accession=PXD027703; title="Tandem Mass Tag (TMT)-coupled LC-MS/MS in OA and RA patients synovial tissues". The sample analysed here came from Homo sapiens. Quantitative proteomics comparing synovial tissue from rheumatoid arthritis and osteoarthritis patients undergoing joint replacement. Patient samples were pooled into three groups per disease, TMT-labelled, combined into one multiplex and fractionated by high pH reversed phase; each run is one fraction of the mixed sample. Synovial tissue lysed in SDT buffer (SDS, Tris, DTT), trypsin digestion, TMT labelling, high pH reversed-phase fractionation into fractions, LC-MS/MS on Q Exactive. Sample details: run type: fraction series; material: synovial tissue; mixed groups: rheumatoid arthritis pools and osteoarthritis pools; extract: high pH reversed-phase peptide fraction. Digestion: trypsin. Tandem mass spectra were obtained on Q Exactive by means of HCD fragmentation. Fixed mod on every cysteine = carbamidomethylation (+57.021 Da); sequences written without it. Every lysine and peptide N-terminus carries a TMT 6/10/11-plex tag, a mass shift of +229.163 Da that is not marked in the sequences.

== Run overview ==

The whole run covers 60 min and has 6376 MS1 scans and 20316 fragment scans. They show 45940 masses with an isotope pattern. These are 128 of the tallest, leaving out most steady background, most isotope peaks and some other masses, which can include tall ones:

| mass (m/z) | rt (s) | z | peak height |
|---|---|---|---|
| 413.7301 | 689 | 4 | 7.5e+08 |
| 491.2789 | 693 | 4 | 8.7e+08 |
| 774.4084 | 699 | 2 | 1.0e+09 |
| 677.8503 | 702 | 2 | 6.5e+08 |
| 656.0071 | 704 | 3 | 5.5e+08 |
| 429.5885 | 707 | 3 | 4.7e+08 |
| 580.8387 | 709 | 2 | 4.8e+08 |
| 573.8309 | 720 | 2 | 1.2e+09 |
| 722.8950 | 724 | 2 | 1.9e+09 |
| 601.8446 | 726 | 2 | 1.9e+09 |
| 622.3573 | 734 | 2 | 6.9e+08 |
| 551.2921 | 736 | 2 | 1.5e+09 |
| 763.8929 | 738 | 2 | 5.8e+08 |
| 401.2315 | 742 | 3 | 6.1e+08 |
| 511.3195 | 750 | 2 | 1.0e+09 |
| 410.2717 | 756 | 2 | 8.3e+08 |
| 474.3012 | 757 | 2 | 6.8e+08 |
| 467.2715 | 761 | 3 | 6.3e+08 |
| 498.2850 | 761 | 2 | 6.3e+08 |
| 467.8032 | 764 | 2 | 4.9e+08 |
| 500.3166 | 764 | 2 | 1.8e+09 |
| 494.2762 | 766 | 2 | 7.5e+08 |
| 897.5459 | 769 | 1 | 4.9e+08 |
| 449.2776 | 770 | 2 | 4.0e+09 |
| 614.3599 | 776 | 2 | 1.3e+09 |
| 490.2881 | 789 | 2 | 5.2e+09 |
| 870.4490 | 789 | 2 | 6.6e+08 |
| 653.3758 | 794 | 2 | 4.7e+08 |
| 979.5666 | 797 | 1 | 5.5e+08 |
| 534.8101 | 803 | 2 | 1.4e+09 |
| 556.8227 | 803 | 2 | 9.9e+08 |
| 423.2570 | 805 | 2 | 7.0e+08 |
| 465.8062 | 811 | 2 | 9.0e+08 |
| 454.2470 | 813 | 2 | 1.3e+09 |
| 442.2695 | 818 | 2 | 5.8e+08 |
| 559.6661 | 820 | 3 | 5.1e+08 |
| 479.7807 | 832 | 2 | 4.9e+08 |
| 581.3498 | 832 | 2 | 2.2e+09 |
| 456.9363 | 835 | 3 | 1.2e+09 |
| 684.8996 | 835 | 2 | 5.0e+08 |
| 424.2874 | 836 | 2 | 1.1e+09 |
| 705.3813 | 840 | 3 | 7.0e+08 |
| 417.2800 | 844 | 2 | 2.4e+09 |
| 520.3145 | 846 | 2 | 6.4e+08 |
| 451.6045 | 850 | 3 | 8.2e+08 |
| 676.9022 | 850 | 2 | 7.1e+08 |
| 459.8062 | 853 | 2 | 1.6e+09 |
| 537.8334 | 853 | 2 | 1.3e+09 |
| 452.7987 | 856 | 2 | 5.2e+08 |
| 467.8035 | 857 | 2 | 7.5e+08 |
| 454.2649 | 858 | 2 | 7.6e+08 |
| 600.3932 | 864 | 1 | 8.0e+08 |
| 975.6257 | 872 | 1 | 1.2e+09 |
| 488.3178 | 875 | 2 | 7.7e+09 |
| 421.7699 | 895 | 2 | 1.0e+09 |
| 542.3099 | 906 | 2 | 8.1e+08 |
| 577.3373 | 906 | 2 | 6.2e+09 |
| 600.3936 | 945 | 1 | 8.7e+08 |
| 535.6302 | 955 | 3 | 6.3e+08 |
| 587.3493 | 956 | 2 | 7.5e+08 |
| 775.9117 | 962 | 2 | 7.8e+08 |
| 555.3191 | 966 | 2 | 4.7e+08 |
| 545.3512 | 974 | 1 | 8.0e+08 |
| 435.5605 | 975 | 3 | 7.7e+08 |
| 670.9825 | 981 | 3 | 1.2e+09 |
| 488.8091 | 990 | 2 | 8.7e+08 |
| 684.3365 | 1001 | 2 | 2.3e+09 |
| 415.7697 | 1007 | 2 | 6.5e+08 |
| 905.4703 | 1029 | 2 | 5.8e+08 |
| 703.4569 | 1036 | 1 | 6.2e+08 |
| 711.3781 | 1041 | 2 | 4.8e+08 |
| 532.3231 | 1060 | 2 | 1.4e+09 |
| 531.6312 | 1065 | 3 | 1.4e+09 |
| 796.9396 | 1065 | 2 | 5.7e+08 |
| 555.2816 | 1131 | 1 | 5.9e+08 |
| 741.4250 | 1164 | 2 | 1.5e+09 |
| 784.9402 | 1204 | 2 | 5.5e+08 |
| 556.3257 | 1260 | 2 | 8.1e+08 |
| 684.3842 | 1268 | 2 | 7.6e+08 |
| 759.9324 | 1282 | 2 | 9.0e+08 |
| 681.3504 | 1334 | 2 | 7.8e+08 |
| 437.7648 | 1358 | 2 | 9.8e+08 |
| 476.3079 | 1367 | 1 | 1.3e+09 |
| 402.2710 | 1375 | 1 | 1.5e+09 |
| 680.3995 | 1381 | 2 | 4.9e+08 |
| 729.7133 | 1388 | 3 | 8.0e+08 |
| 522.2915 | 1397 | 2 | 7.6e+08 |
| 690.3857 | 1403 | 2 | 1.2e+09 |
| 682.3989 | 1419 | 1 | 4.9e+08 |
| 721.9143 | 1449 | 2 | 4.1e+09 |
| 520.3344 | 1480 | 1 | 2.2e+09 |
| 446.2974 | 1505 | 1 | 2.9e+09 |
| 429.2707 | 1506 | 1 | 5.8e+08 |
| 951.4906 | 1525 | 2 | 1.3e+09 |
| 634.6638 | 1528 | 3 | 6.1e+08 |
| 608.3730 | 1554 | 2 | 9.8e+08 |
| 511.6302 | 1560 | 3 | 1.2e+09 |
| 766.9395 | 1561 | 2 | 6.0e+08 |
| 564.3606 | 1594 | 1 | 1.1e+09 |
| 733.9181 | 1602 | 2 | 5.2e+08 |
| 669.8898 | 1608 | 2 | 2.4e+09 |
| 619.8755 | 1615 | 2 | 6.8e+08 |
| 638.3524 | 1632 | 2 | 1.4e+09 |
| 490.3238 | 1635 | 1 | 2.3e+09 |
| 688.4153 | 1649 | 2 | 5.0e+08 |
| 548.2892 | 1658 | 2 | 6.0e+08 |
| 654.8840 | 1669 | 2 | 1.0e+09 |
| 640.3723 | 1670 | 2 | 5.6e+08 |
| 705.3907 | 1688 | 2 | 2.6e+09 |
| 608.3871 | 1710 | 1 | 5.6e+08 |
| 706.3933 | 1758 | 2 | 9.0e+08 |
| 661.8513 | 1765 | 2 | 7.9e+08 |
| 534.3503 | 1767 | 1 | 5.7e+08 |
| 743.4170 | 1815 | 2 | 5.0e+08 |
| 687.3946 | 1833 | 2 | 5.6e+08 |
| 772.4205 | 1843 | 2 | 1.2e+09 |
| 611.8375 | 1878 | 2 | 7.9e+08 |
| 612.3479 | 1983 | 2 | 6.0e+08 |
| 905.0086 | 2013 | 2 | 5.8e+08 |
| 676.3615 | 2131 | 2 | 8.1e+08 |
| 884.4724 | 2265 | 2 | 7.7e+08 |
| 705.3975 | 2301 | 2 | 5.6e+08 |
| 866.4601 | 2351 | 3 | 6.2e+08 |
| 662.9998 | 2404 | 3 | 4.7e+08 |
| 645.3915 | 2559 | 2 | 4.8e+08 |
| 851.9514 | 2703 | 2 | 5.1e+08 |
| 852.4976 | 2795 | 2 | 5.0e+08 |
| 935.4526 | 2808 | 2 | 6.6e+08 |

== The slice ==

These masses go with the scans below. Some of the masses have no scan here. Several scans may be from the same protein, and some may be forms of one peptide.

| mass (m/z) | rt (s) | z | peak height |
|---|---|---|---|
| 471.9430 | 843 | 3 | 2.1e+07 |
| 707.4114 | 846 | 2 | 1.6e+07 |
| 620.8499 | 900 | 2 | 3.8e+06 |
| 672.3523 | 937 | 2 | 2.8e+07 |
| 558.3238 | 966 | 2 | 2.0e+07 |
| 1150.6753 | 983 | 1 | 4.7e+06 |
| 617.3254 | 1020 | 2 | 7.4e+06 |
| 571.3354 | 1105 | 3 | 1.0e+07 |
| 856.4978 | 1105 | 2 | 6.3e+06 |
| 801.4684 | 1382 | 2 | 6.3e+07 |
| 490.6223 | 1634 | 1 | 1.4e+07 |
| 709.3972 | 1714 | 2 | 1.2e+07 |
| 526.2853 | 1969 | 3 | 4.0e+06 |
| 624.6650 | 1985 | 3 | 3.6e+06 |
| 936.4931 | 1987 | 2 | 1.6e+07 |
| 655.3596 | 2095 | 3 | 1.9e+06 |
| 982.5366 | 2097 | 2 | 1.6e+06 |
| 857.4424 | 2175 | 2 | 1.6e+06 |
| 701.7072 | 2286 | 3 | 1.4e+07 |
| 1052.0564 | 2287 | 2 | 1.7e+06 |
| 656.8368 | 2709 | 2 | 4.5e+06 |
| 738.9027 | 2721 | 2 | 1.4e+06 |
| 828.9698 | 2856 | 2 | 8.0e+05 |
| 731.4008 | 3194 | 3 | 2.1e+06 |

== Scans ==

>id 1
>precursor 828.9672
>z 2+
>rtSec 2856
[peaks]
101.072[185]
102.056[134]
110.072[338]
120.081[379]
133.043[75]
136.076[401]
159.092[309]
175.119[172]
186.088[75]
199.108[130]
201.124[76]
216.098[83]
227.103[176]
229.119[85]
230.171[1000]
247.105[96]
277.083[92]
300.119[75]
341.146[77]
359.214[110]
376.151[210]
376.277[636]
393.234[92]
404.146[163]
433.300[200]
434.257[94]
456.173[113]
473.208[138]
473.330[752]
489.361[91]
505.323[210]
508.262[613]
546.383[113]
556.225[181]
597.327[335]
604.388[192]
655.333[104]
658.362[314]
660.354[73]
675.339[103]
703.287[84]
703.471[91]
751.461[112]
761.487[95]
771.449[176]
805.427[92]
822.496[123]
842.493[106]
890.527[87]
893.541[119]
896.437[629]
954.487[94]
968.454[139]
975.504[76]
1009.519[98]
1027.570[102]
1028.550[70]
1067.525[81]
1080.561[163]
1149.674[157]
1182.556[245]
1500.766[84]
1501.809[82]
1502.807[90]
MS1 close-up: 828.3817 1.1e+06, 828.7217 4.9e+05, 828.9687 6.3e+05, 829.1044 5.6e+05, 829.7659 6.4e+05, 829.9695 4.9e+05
Call: YN[+0.9840]FIADVVEK
Reliability: 0.99
Other possibilities: none found
Marked peaks: 376.28 is y1 +K, 505.32 is y2 +E, 604.39 is y3 +V, 1149.67 is y8, 393.23 is b1 +Y, 508.26 is b2 +N[+0.9840], 655.33 is b3 +F, 954.49 is b6 +IAD, 102.06 is Imm-E, 120.08 is Imm-F, 136.08 is Imm-Y, 230.17 is whole tag

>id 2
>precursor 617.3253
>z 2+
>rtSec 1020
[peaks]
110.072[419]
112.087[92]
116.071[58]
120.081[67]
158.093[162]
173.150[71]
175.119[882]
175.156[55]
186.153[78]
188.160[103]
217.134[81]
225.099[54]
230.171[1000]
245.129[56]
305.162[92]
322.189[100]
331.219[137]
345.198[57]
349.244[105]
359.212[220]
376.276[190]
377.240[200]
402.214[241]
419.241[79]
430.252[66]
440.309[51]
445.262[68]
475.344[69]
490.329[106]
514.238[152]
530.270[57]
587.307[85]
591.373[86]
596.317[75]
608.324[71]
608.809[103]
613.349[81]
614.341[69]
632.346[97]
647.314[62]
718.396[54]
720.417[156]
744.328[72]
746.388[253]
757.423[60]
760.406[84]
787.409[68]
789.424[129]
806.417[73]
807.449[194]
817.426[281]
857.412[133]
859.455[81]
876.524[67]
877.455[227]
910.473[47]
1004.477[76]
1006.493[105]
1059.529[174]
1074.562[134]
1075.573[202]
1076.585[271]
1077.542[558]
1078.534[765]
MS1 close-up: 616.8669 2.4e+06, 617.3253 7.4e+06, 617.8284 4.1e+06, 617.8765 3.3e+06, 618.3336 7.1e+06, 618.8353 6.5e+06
Call: FLTESHDR
Reliability: 0.99
Other possibilities: none found
Marked peaks: 175.12 is y1 +R, 514.24 is y4 +SHD, 744.33 is y6 +TE, 857.41 is y7 +L, 377.24 is b1 +F, 490.33 is b2 +L, 591.37 is b3 +T, 720.42 is b4 +E, 807.45 is b5 +S, 1059.53 is b7 +HD, 530.27 is b7++, 158.09 is y1-NH3, 349.24 is a1, 608.32 is precursor-H2O++, 608.81 is precursor-NH3++, 110.07 is Imm-H, 112.09 is Imm-R-NH3, 120.08 is Imm-F, 230.17 is whole tag

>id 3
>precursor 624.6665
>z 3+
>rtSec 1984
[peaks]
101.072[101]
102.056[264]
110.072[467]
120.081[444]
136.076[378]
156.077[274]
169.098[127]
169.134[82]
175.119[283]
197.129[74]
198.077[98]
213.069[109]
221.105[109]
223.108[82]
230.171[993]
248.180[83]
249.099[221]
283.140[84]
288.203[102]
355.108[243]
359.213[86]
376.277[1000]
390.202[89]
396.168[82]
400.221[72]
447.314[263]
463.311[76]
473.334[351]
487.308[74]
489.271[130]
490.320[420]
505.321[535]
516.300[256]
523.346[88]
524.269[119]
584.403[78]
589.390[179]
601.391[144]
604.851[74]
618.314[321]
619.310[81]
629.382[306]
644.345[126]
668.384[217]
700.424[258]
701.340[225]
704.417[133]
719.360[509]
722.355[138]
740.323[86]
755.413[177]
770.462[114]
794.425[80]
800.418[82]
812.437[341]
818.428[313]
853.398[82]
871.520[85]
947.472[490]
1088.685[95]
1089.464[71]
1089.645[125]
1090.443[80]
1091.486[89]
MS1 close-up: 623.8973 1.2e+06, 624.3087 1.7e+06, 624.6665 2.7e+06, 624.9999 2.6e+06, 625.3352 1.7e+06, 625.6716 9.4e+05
Call: CVETVELGSYEK
Reliability: 0.99
Other possibilities: none found
Marked peaks: 376.28 is y1 +K, 505.32 is y2 +E, 668.38 is y3 +Y, 755.41 is y4 +S, 812.44 is y5 +G, 390.20 is b1 +C, 489.27 is b2 +V, 618.31 is b3 +E, 719.36 is b4 +T, 818.43 is b5 +V, 947.47 is b6 +E, 487.31 is y2-H2O, 794.43 is y5-H2O, 800.42 is b5-H2O, 102.06 is Imm-E, 136.08 is Imm-Y, 230.17 is whole tag

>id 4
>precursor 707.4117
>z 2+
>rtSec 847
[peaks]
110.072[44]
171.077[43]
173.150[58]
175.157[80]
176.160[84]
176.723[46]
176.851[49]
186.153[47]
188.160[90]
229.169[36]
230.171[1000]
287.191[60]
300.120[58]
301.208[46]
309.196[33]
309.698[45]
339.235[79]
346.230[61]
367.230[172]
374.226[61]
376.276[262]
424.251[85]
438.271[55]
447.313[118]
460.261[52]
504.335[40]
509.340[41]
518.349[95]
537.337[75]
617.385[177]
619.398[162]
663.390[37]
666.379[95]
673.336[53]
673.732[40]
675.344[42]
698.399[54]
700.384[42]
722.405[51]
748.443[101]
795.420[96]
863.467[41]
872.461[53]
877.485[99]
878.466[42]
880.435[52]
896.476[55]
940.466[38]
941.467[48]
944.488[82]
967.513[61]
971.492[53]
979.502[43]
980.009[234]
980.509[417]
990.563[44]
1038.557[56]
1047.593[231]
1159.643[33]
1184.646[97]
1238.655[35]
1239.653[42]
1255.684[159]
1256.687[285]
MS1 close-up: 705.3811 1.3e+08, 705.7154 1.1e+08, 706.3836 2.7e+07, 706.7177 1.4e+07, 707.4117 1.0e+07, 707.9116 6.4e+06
Call: HGLEETAAK
Reliability: 0.99
Other possibilities: none found
Marked peaks: 376.28 is y1 +K, 447.31 is y2 +A, 518.35 is y3 +A, 619.40 is y4 +T, 748.44 is y5 +E, 877.49 is y6 +E, 990.56 is y7 +L, 1047.59 is y8 +G, 367.23 is b1 +H, 424.25 is b2 +G, 537.34 is b3 +L, 666.38 is b4 +E, 795.42 is b5 +E, 896.48 is b6 +T, 967.51 is b7 +A, 878.47 is b6-H2O, 339.24 is a1, 509.34 is a3, 698.40 is precursor-H2O++, 110.07 is Imm-H, 230.17 is whole tag

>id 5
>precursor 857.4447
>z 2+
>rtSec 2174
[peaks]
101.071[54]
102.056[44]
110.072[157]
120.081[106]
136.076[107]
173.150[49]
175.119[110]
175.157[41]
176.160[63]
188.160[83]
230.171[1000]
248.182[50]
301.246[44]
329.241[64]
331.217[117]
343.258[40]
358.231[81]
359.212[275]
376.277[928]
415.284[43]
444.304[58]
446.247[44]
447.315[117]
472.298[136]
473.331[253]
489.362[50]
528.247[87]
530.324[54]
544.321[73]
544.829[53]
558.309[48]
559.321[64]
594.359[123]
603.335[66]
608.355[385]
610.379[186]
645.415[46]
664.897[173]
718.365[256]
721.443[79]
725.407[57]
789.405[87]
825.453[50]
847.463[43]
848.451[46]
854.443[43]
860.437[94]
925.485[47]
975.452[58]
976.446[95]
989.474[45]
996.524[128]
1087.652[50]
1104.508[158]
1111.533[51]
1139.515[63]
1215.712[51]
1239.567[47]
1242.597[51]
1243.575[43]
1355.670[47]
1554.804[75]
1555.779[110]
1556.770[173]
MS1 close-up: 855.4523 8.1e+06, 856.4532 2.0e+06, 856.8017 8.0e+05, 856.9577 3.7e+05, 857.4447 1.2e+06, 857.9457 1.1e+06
Call: EIMDAAEDYAK
Reliability: 0.99
Other possibilities: none found
Marked peaks: 376.28 is y1 +K, 447.32 is y2 +A, 610.38 is y3 +Y, 725.41 is y4 +D, 854.44 is y5 +E, 925.49 is y6 +A, 996.52 is y7 +A, 1111.53 is y8 +D, 1242.60 is y9 +M, 1355.67 is y10 +I, 359.21 is b1 +E, 472.30 is b2 +I, 603.34 is b3 +M, 718.37 is b4 +D, 789.41 is b5 +A, 860.44 is b6 +A, 989.47 is b7 +E, 1104.51 is b8 +D, 331.22 is a1, 444.30 is a2, 848.45 is precursor-H2O++, 102.06 is Imm-E, 136.08 is Imm-Y, 230.17 is whole tag

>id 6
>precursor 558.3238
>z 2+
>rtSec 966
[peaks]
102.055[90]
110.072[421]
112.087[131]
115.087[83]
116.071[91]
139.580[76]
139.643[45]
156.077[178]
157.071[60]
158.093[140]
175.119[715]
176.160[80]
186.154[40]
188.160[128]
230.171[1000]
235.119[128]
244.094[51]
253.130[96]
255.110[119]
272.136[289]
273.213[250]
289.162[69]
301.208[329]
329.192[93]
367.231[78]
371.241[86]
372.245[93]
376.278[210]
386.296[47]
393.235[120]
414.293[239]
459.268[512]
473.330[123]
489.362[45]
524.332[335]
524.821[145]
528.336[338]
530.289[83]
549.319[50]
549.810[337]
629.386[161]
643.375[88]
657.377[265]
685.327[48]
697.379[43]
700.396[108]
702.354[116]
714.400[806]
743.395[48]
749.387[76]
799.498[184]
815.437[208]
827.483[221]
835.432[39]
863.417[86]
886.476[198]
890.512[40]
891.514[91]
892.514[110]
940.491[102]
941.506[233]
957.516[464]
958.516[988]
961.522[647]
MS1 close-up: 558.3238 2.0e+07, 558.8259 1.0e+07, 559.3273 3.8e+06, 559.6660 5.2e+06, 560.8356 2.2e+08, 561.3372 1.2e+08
Call: ALNEGINR
Reliability: 0.99
Other possibilities: none found
Marked peaks: 175.12 is y1 +R, 289.16 is y2 +N, 459.27 is y4 +GI, 702.35 is y6 +NE, 815.44 is y7 +L, 301.21 is b1 +A, 414.29 is b2 +L, 528.34 is b3 +N, 657.38 is b4 +E, 714.40 is b5 +G, 827.48 is b6 +I, 158.09 is y1-NH3, 272.14 is y2-NH3, 685.33 is y6-NH3, 697.38 is b5-NH3, 273.21 is a1, 386.30 is a2, 629.39 is a4, 549.32 is precursor-H2O++, 549.81 is precursor-NH3++, 102.06 is Imm-E, 112.09 is Imm-R-NH3, 230.17 is whole tag

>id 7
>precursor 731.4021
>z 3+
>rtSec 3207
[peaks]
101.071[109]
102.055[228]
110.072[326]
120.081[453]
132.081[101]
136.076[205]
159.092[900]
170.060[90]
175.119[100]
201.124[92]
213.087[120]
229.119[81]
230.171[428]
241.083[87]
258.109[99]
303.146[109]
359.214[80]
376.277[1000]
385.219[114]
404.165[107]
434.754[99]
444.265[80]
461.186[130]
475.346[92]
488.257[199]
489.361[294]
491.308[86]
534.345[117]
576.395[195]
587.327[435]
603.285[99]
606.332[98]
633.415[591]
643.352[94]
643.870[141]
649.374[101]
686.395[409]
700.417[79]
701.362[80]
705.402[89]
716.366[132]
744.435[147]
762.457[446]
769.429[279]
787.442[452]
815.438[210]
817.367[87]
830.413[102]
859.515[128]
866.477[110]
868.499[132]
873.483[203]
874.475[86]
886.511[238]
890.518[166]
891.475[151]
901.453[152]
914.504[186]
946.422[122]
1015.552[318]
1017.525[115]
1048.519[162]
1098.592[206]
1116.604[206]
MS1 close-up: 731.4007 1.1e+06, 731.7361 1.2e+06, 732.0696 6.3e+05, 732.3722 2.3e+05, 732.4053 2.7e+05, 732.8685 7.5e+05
Call: EEVVTVETWQEGSLK
Reliability: 0.99
Other possibilities: none found
Marked peaks: 376.28 is y1 +K, 489.36 is y2 +L, 576.40 is y3 +S, 633.42 is y4 +G, 762.46 is y5 +E, 890.52 is y6 +Q, 359.21 is b1 +E, 488.26 is b2 +E, 587.33 is b3 +V, 686.40 is b4 +V, 787.44 is b5 +T, 886.51 is b6 +V, 1015.55 is b7 +E, 1116.60 is b8 +T, 873.48 is y6-NH3, 769.43 is b5-H2O, 868.50 is b6-H2O, 1098.59 is b8-H2O, 201.12 is int VT, 229.12 is int EV, 258.11 is int QE, 101.07 is Imm-Q, 102.06 is Imm-E, 159.09 is Imm-W, 230.17 is whole tag

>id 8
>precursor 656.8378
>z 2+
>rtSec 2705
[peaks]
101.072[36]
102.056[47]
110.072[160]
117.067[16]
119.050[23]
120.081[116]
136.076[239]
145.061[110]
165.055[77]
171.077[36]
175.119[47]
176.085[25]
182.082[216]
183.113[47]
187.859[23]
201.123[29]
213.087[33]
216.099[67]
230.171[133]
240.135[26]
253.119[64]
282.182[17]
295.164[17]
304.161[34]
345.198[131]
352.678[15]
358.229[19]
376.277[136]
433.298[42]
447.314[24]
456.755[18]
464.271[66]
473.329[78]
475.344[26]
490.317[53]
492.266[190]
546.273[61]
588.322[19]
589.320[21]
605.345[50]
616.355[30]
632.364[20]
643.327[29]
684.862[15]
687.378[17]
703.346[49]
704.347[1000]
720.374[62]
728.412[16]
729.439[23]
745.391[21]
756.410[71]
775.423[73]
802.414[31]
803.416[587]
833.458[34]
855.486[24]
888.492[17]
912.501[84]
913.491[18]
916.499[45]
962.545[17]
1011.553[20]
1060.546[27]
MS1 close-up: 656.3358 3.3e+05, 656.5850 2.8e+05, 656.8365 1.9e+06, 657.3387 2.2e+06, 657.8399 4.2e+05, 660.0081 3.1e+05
Call: DFPDVISGAY
Reliability: 0.99
Other possibilities: none found
Marked peaks: 182.08 is y1 +Y, 253.12 is y2 +A, 345.20 is b1 +D, 492.27 is b2 +F, 589.32 is b3 +P, 704.35 is b4 +D, 803.42 is b5 +V, 916.50 is b6 +I, 1060.55 is b8 +SG, 464.27 is a2, 775.42 is a5, 117.07 is int SG-CO, 145.06 is int SG, 183.11 is int IS-H2O, 201.12 is int IS, 213.09 is int PD, 216.10 is int SGA, 120.08 is Imm-F, 136.08 is Imm-Y, 230.17 is whole tag

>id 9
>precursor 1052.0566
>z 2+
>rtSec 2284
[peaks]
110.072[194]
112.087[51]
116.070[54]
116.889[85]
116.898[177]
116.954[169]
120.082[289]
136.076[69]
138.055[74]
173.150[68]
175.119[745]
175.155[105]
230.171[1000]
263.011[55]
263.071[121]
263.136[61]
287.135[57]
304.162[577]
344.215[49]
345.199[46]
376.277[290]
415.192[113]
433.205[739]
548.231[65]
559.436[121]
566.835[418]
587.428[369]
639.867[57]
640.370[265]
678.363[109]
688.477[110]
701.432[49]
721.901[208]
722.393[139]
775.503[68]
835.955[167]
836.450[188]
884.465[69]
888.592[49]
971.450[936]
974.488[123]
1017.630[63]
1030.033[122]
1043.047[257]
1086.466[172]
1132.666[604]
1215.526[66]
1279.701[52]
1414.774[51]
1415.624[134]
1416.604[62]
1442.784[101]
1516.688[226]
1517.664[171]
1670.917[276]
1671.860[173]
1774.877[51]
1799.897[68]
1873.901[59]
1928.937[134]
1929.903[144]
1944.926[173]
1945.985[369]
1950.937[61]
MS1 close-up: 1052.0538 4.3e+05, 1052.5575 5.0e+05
Call: KTSLEDFYLDEER
Reliability: 0.99
Other possibilities: none found
Marked peaks: 175.12 is y1 +R, 304.16 is y2 +E, 433.21 is y3 +E, 548.23 is y4 +D, 971.45 is y7 +FYL, 1086.47 is y8 +D, 1215.53 is y9 +E, 1415.62 is y11 +SL, 1516.69 is y12 +T, 587.43 is b1 +K, 688.48 is b2 +T, 775.50 is b3 +S, 888.59 is b4 +L, 1017.63 is b5 +E, 1132.67 is b6 +D, 566.84 is b6++, 640.37 is b7++ +F, 1442.78 is b8 +Y, 721.90 is b8++, 1670.92 is b10 +LD, 835.96 is b10++, 287.14 is y2-NH3, 415.19 is y3-H2O, 559.44 is a1, 1043.05 is precursor-H2O++, 112.09 is Imm-R-NH3, 120.08 is Imm-F, 136.08 is Imm-Y, 230.17 is whole tag, 836.45 is b10++ 13C

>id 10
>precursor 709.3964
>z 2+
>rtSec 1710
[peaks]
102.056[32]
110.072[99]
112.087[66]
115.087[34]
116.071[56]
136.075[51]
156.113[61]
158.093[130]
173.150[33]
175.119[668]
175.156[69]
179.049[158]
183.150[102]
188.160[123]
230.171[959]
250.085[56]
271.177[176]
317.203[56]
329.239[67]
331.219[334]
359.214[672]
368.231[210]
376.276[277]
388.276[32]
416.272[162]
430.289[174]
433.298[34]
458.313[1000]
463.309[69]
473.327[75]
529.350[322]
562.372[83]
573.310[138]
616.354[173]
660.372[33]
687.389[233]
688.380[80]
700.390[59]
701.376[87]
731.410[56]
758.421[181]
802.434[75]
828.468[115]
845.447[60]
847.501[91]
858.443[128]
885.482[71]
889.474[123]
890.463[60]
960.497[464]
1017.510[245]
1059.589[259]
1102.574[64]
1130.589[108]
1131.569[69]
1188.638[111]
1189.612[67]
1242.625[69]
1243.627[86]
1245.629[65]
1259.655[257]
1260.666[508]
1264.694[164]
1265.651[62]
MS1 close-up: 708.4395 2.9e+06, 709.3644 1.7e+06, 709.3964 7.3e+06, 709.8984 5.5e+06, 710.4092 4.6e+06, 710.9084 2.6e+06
Call: EVASAASDGLLR
Reliability: 0.99
Other possibilities: none found
Marked peaks: 175.12 is y1 +R, 458.31 is y4 +GLL, 660.37 is y6 +SD, 731.41 is y7 +A, 802.43 is y8 +A, 889.47 is y9 +S, 1059.59 is y11 +VA, 359.21 is b1 +E, 616.35 is b4 +VAS, 687.39 is b5 +A, 758.42 is b6 +A, 845.45 is b7 +S, 960.50 is b8 +D, 1017.51 is b9 +G, 1130.59 is b10 +L, 158.09 is y1-NH3, 271.18 is y2-NH3, 331.22 is a1, 430.29 is a2, 700.39 is precursor-H2O++, 102.06 is Imm-E, 112.09 is Imm-R-NH3, 230.17 is whole tag

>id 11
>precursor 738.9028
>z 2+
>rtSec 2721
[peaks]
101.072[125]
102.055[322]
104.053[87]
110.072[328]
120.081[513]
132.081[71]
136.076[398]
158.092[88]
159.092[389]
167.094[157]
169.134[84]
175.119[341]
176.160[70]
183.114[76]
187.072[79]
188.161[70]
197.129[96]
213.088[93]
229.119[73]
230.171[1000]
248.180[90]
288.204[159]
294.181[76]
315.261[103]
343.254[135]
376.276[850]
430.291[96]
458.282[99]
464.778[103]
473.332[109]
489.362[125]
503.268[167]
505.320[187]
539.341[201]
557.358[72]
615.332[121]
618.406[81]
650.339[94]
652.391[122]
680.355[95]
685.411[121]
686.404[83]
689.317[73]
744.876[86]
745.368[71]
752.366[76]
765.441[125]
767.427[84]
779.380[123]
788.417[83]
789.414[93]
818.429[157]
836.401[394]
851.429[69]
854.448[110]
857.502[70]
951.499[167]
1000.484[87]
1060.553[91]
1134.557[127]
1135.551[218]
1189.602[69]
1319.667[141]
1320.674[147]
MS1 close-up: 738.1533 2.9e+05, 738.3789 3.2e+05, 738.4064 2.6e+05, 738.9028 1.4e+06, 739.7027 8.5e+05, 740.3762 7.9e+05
Call: ISMQELEELR
Reliability: 0.90
Other possibilities: none found
Marked peaks: 175.12 is y1 +R, 288.20 is y2 +L, 788.42 is y6, 1134.56 is y9 +SMQ, 343.25 is b1 +I, 430.29 is b2 +S, 818.43 is b5 +MQE, 1060.55 is b7 +LE, 1189.60 is b8 +E, 158.09 is y1-NH3, 315.26 is a1, 101.07 is Imm-Q, 102.06 is Imm-E, 104.05 is Imm-M, 230.17 is whole tag

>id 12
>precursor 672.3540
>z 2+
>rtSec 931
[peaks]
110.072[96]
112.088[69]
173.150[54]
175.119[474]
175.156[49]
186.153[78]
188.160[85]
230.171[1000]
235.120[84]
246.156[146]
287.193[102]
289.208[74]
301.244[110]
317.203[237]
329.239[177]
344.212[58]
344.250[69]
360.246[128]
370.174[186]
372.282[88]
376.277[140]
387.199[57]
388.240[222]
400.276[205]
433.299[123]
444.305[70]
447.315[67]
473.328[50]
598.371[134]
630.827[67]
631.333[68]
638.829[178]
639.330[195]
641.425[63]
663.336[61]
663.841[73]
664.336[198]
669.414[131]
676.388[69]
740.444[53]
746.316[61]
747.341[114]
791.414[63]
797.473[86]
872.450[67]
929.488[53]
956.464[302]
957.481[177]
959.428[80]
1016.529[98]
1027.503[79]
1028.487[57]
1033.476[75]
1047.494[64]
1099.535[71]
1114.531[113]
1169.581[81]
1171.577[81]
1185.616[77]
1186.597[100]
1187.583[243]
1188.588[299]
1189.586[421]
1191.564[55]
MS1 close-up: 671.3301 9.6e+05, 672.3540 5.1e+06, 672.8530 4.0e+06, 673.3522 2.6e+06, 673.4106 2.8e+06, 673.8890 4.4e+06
Call: SAPLAAGCPDR
Reliability: 0.99
Other possibilities: none found
Marked peaks: 175.12 is y1 +R, 387.20 is y3 +PD, 956.46 is y9, 1027.50 is y10 +A, 317.20 is b1 +S, 388.24 is b2 +A, 598.37 is b4 +PL, 669.41 is b5 +A, 797.47 is b7 +AG, 1169.58 is b10 +CPD, 370.17 is y3-NH3, 289.21 is a1, 360.25 is a2, 663.84 is precursor-NH3++, 112.09 is Imm-R-NH3, 230.17 is whole tag

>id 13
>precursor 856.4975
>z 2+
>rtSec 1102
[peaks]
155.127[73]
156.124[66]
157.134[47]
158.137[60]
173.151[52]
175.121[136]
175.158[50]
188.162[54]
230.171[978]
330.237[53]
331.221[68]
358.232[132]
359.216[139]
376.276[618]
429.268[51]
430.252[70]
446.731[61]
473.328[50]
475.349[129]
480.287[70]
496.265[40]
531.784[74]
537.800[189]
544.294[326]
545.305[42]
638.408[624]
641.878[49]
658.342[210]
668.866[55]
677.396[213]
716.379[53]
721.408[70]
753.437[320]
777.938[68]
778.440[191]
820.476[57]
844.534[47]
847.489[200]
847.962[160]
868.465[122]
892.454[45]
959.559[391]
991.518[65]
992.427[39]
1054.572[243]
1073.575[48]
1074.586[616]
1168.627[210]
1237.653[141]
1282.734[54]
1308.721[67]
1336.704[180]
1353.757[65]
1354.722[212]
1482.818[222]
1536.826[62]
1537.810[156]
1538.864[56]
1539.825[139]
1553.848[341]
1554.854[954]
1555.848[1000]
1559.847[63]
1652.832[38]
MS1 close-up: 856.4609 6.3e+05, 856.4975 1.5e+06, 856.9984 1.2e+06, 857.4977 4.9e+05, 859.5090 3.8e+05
Call: EAGKDDYVK
Reliability: 0.99
Other possibilities: none found
Marked peaks: 376.28 is y1 +K, 475.35 is y2 +V, 638.41 is y3 +Y, 753.44 is y4 +D, 868.47 is y5 +D, 1282.73 is y7 +GK, 641.88 is y7++, 1353.76 is y8 +A, 677.40 is y8++, 359.22 is b1 +E, 430.25 is b2 +A, 844.53 is b4 +GK, 959.56 is b5 +D, 480.29 is b5++, 1074.59 is b6 +D, 537.80 is b6++, 1237.65 is b7 +Y, 1336.70 is b8 +V, 668.87 is b8++, 331.22 is a1, 1308.72 is a8, 847.49 is precursor-H2O++, 230.17 is whole tag

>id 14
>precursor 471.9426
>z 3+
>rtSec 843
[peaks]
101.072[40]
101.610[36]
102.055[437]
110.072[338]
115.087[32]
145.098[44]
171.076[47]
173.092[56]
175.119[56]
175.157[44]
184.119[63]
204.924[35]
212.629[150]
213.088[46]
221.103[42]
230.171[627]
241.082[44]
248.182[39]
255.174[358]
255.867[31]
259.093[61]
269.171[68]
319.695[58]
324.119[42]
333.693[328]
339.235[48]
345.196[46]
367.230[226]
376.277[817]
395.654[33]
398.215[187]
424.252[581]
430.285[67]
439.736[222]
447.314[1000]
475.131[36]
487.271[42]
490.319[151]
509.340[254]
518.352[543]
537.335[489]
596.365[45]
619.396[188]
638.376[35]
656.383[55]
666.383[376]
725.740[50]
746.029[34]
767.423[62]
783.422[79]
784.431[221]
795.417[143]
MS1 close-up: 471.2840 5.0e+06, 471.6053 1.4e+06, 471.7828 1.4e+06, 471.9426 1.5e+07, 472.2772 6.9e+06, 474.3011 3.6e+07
Same neutral mass as scan 4, at another charge and at about the same time. Shared peaks include that scan's b2, b3, b4, b5, y1, y2, y3 and y4.
Call: HGLEETAAK
Reliability: 0.99
Other possibilities: none found
Marked peaks: 376.28 is y1 +K, 447.31 is y2 +A, 518.35 is y3 +A, 619.40 is y4 +T, 367.23 is b1 +H, 184.12 is b1++, 424.25 is b2 +G, 212.63 is b2++, 537.34 is b3 +L, 269.17 is b3++, 666.38 is b4 +E, 333.69 is b4++, 795.42 is b5 +E, 398.22 is b5++, 430.29 is y2-NH3, 487.27 is y7-NH3++, 439.74 is b6-H2O++, 339.24 is a1, 509.34 is a3, 767.42 is a5, 145.10 is int TA-CO, 173.09 is int TA, 241.08 is int EE-H2O, 259.09 is int EE, 102.06 is Imm-E, 110.07 is Imm-H, 230.17 is whole tag

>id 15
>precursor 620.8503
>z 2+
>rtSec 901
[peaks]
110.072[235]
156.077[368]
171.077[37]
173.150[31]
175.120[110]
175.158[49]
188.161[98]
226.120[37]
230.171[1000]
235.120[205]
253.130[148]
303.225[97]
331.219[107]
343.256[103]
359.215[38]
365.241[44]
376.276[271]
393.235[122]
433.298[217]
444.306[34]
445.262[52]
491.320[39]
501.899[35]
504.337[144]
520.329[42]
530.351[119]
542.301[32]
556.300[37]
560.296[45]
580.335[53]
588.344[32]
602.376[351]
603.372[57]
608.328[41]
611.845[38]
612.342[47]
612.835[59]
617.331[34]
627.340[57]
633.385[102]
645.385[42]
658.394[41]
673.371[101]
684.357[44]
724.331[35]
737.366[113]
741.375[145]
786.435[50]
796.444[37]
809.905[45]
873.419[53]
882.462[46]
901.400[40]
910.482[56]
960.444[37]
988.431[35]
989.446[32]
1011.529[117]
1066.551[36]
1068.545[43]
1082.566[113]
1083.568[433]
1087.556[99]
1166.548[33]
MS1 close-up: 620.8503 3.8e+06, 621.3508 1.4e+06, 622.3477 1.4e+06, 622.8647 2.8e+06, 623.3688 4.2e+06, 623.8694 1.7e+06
Call: TNYEAGK
Reliability: 0.99
Other possibilities: none found
Marked peaks: 376.28 is y1 +K, 433.30 is y2 +G, 504.34 is y3 +A, 633.39 is y4 +E, 796.44 is y5 +Y, 910.48 is y6 +N, 331.22 is b1 +T, 445.26 is b2 +N, 608.33 is b3 +Y, 737.37 is b4 +E, 303.23 is a1, 580.34 is a3, 611.85 is precursor-H2O++, 612.34 is precursor-NH3++, 230.17 is whole tag

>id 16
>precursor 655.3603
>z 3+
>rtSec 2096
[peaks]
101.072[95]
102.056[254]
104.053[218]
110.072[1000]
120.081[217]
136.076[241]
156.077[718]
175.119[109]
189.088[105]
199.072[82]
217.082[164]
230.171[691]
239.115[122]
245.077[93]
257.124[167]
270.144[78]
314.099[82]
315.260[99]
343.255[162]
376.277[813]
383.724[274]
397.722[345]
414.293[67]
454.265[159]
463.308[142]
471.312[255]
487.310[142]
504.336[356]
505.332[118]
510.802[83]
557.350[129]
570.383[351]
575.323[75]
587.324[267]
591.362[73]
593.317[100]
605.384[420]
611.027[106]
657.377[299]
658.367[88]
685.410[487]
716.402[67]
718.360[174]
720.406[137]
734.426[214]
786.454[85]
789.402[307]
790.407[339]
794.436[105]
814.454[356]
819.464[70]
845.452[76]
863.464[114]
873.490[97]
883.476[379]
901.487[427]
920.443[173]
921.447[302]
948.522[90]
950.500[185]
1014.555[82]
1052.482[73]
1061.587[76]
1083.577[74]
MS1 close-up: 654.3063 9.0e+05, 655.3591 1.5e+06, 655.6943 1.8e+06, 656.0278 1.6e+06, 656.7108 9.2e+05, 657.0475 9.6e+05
Call: LGAVDESLSEETQK
Reliability: 0.99
Other possibilities: none found
Marked peaks: 376.28 is y1 +K, 504.34 is y2 +Q, 605.38 is y3 +T, 734.43 is y4 +E, 863.46 is y5 +E, 950.50 is y6 +S, 343.26 is b1 +L, 471.31 is b3 +GA, 570.38 is b4 +V, 685.41 is b5 +D, 814.45 is b6 +E, 901.49 is b7 +S, 487.31 is y2-NH3, 845.45 is y5-H2O, 883.48 is b7-H2O, 315.26 is a1, 786.45 is a6, 873.49 is a7, 101.07 is Imm-Q, 102.06 is Imm-E, 230.17 is whole tag

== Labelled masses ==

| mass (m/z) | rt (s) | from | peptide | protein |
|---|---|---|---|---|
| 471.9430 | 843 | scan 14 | HGLEETAAK | HSD17B11 |
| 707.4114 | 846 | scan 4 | HGLEETAAK | HSD17B11 |
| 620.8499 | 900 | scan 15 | TNYEAGK | GSTP1 |
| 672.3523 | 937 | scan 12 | SAPLAAGCPDR | HTRA1 |
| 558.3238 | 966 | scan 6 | ALNEGINR | PLEKHO2 |
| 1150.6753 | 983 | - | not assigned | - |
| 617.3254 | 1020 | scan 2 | FLTESHDR | HTRA1 |
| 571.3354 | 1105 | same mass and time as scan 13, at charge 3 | EAGKDDYVK | GSTP1 |
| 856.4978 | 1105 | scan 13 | EAGKDDYVK | GSTP1 |
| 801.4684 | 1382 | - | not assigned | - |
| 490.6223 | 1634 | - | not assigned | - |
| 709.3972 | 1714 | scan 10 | EVASAASDGLLR | PLEKHO2 |
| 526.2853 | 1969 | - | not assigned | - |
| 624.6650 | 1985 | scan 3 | CVETVELGSYEK | PLEKHO2 |
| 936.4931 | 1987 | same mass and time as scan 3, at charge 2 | CVETVELGSYEK | PLEKHO2 |
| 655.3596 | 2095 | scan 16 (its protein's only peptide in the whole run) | LGAVDESLSEETQK | ERO1A (rests on one peptide) |
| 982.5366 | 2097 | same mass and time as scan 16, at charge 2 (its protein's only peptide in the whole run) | LGAVDESLSEETQK | ERO1A (rests on one peptide) |
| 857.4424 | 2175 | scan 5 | EIMDAAEDYAK | DARS1 |
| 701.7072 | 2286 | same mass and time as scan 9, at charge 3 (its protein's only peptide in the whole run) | KTSLEDFYLDEER | SERPINF1 (rests on one peptide) |
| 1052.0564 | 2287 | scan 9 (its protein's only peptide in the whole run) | KTSLEDFYLDEER | SERPINF1 (rests on one peptide) |
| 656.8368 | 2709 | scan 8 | DFPDVISGAY | HTRA1 |
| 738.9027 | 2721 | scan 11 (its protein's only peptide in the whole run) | ISMQELEELR | TUBGCP2 (rests on one peptide) |
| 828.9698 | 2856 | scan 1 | YN[+0.9840]FIADVVEK | HTRA1 (or a close relative) |
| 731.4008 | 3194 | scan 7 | EEVVTVETWQEGSLK | GSTP1 |

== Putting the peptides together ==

- Scans 1, 2, 8 and 12: 4 peptides of Serine protease HTRA1 (HTRA1, Q92743). These scans cover residues 30-40, 169-178, 363-370 and 404-413 of its 480 residues. 1 of the peptides could also come from a close relative.
- Scans 3, 6 and 10: 3 peptides of Pleckstrin homology domain-containing family O member 2 (PLEKHO2, Q8TD55). These scans cover residues 59-70, 113-120 and 161-172 of its 490 residues.
- Scans 7, 13 and 15: 3 peptides of Glutathione S-transferase P (GSTP1, P09211). These scans cover residues 31-45 and 110-121 of its 210 residues.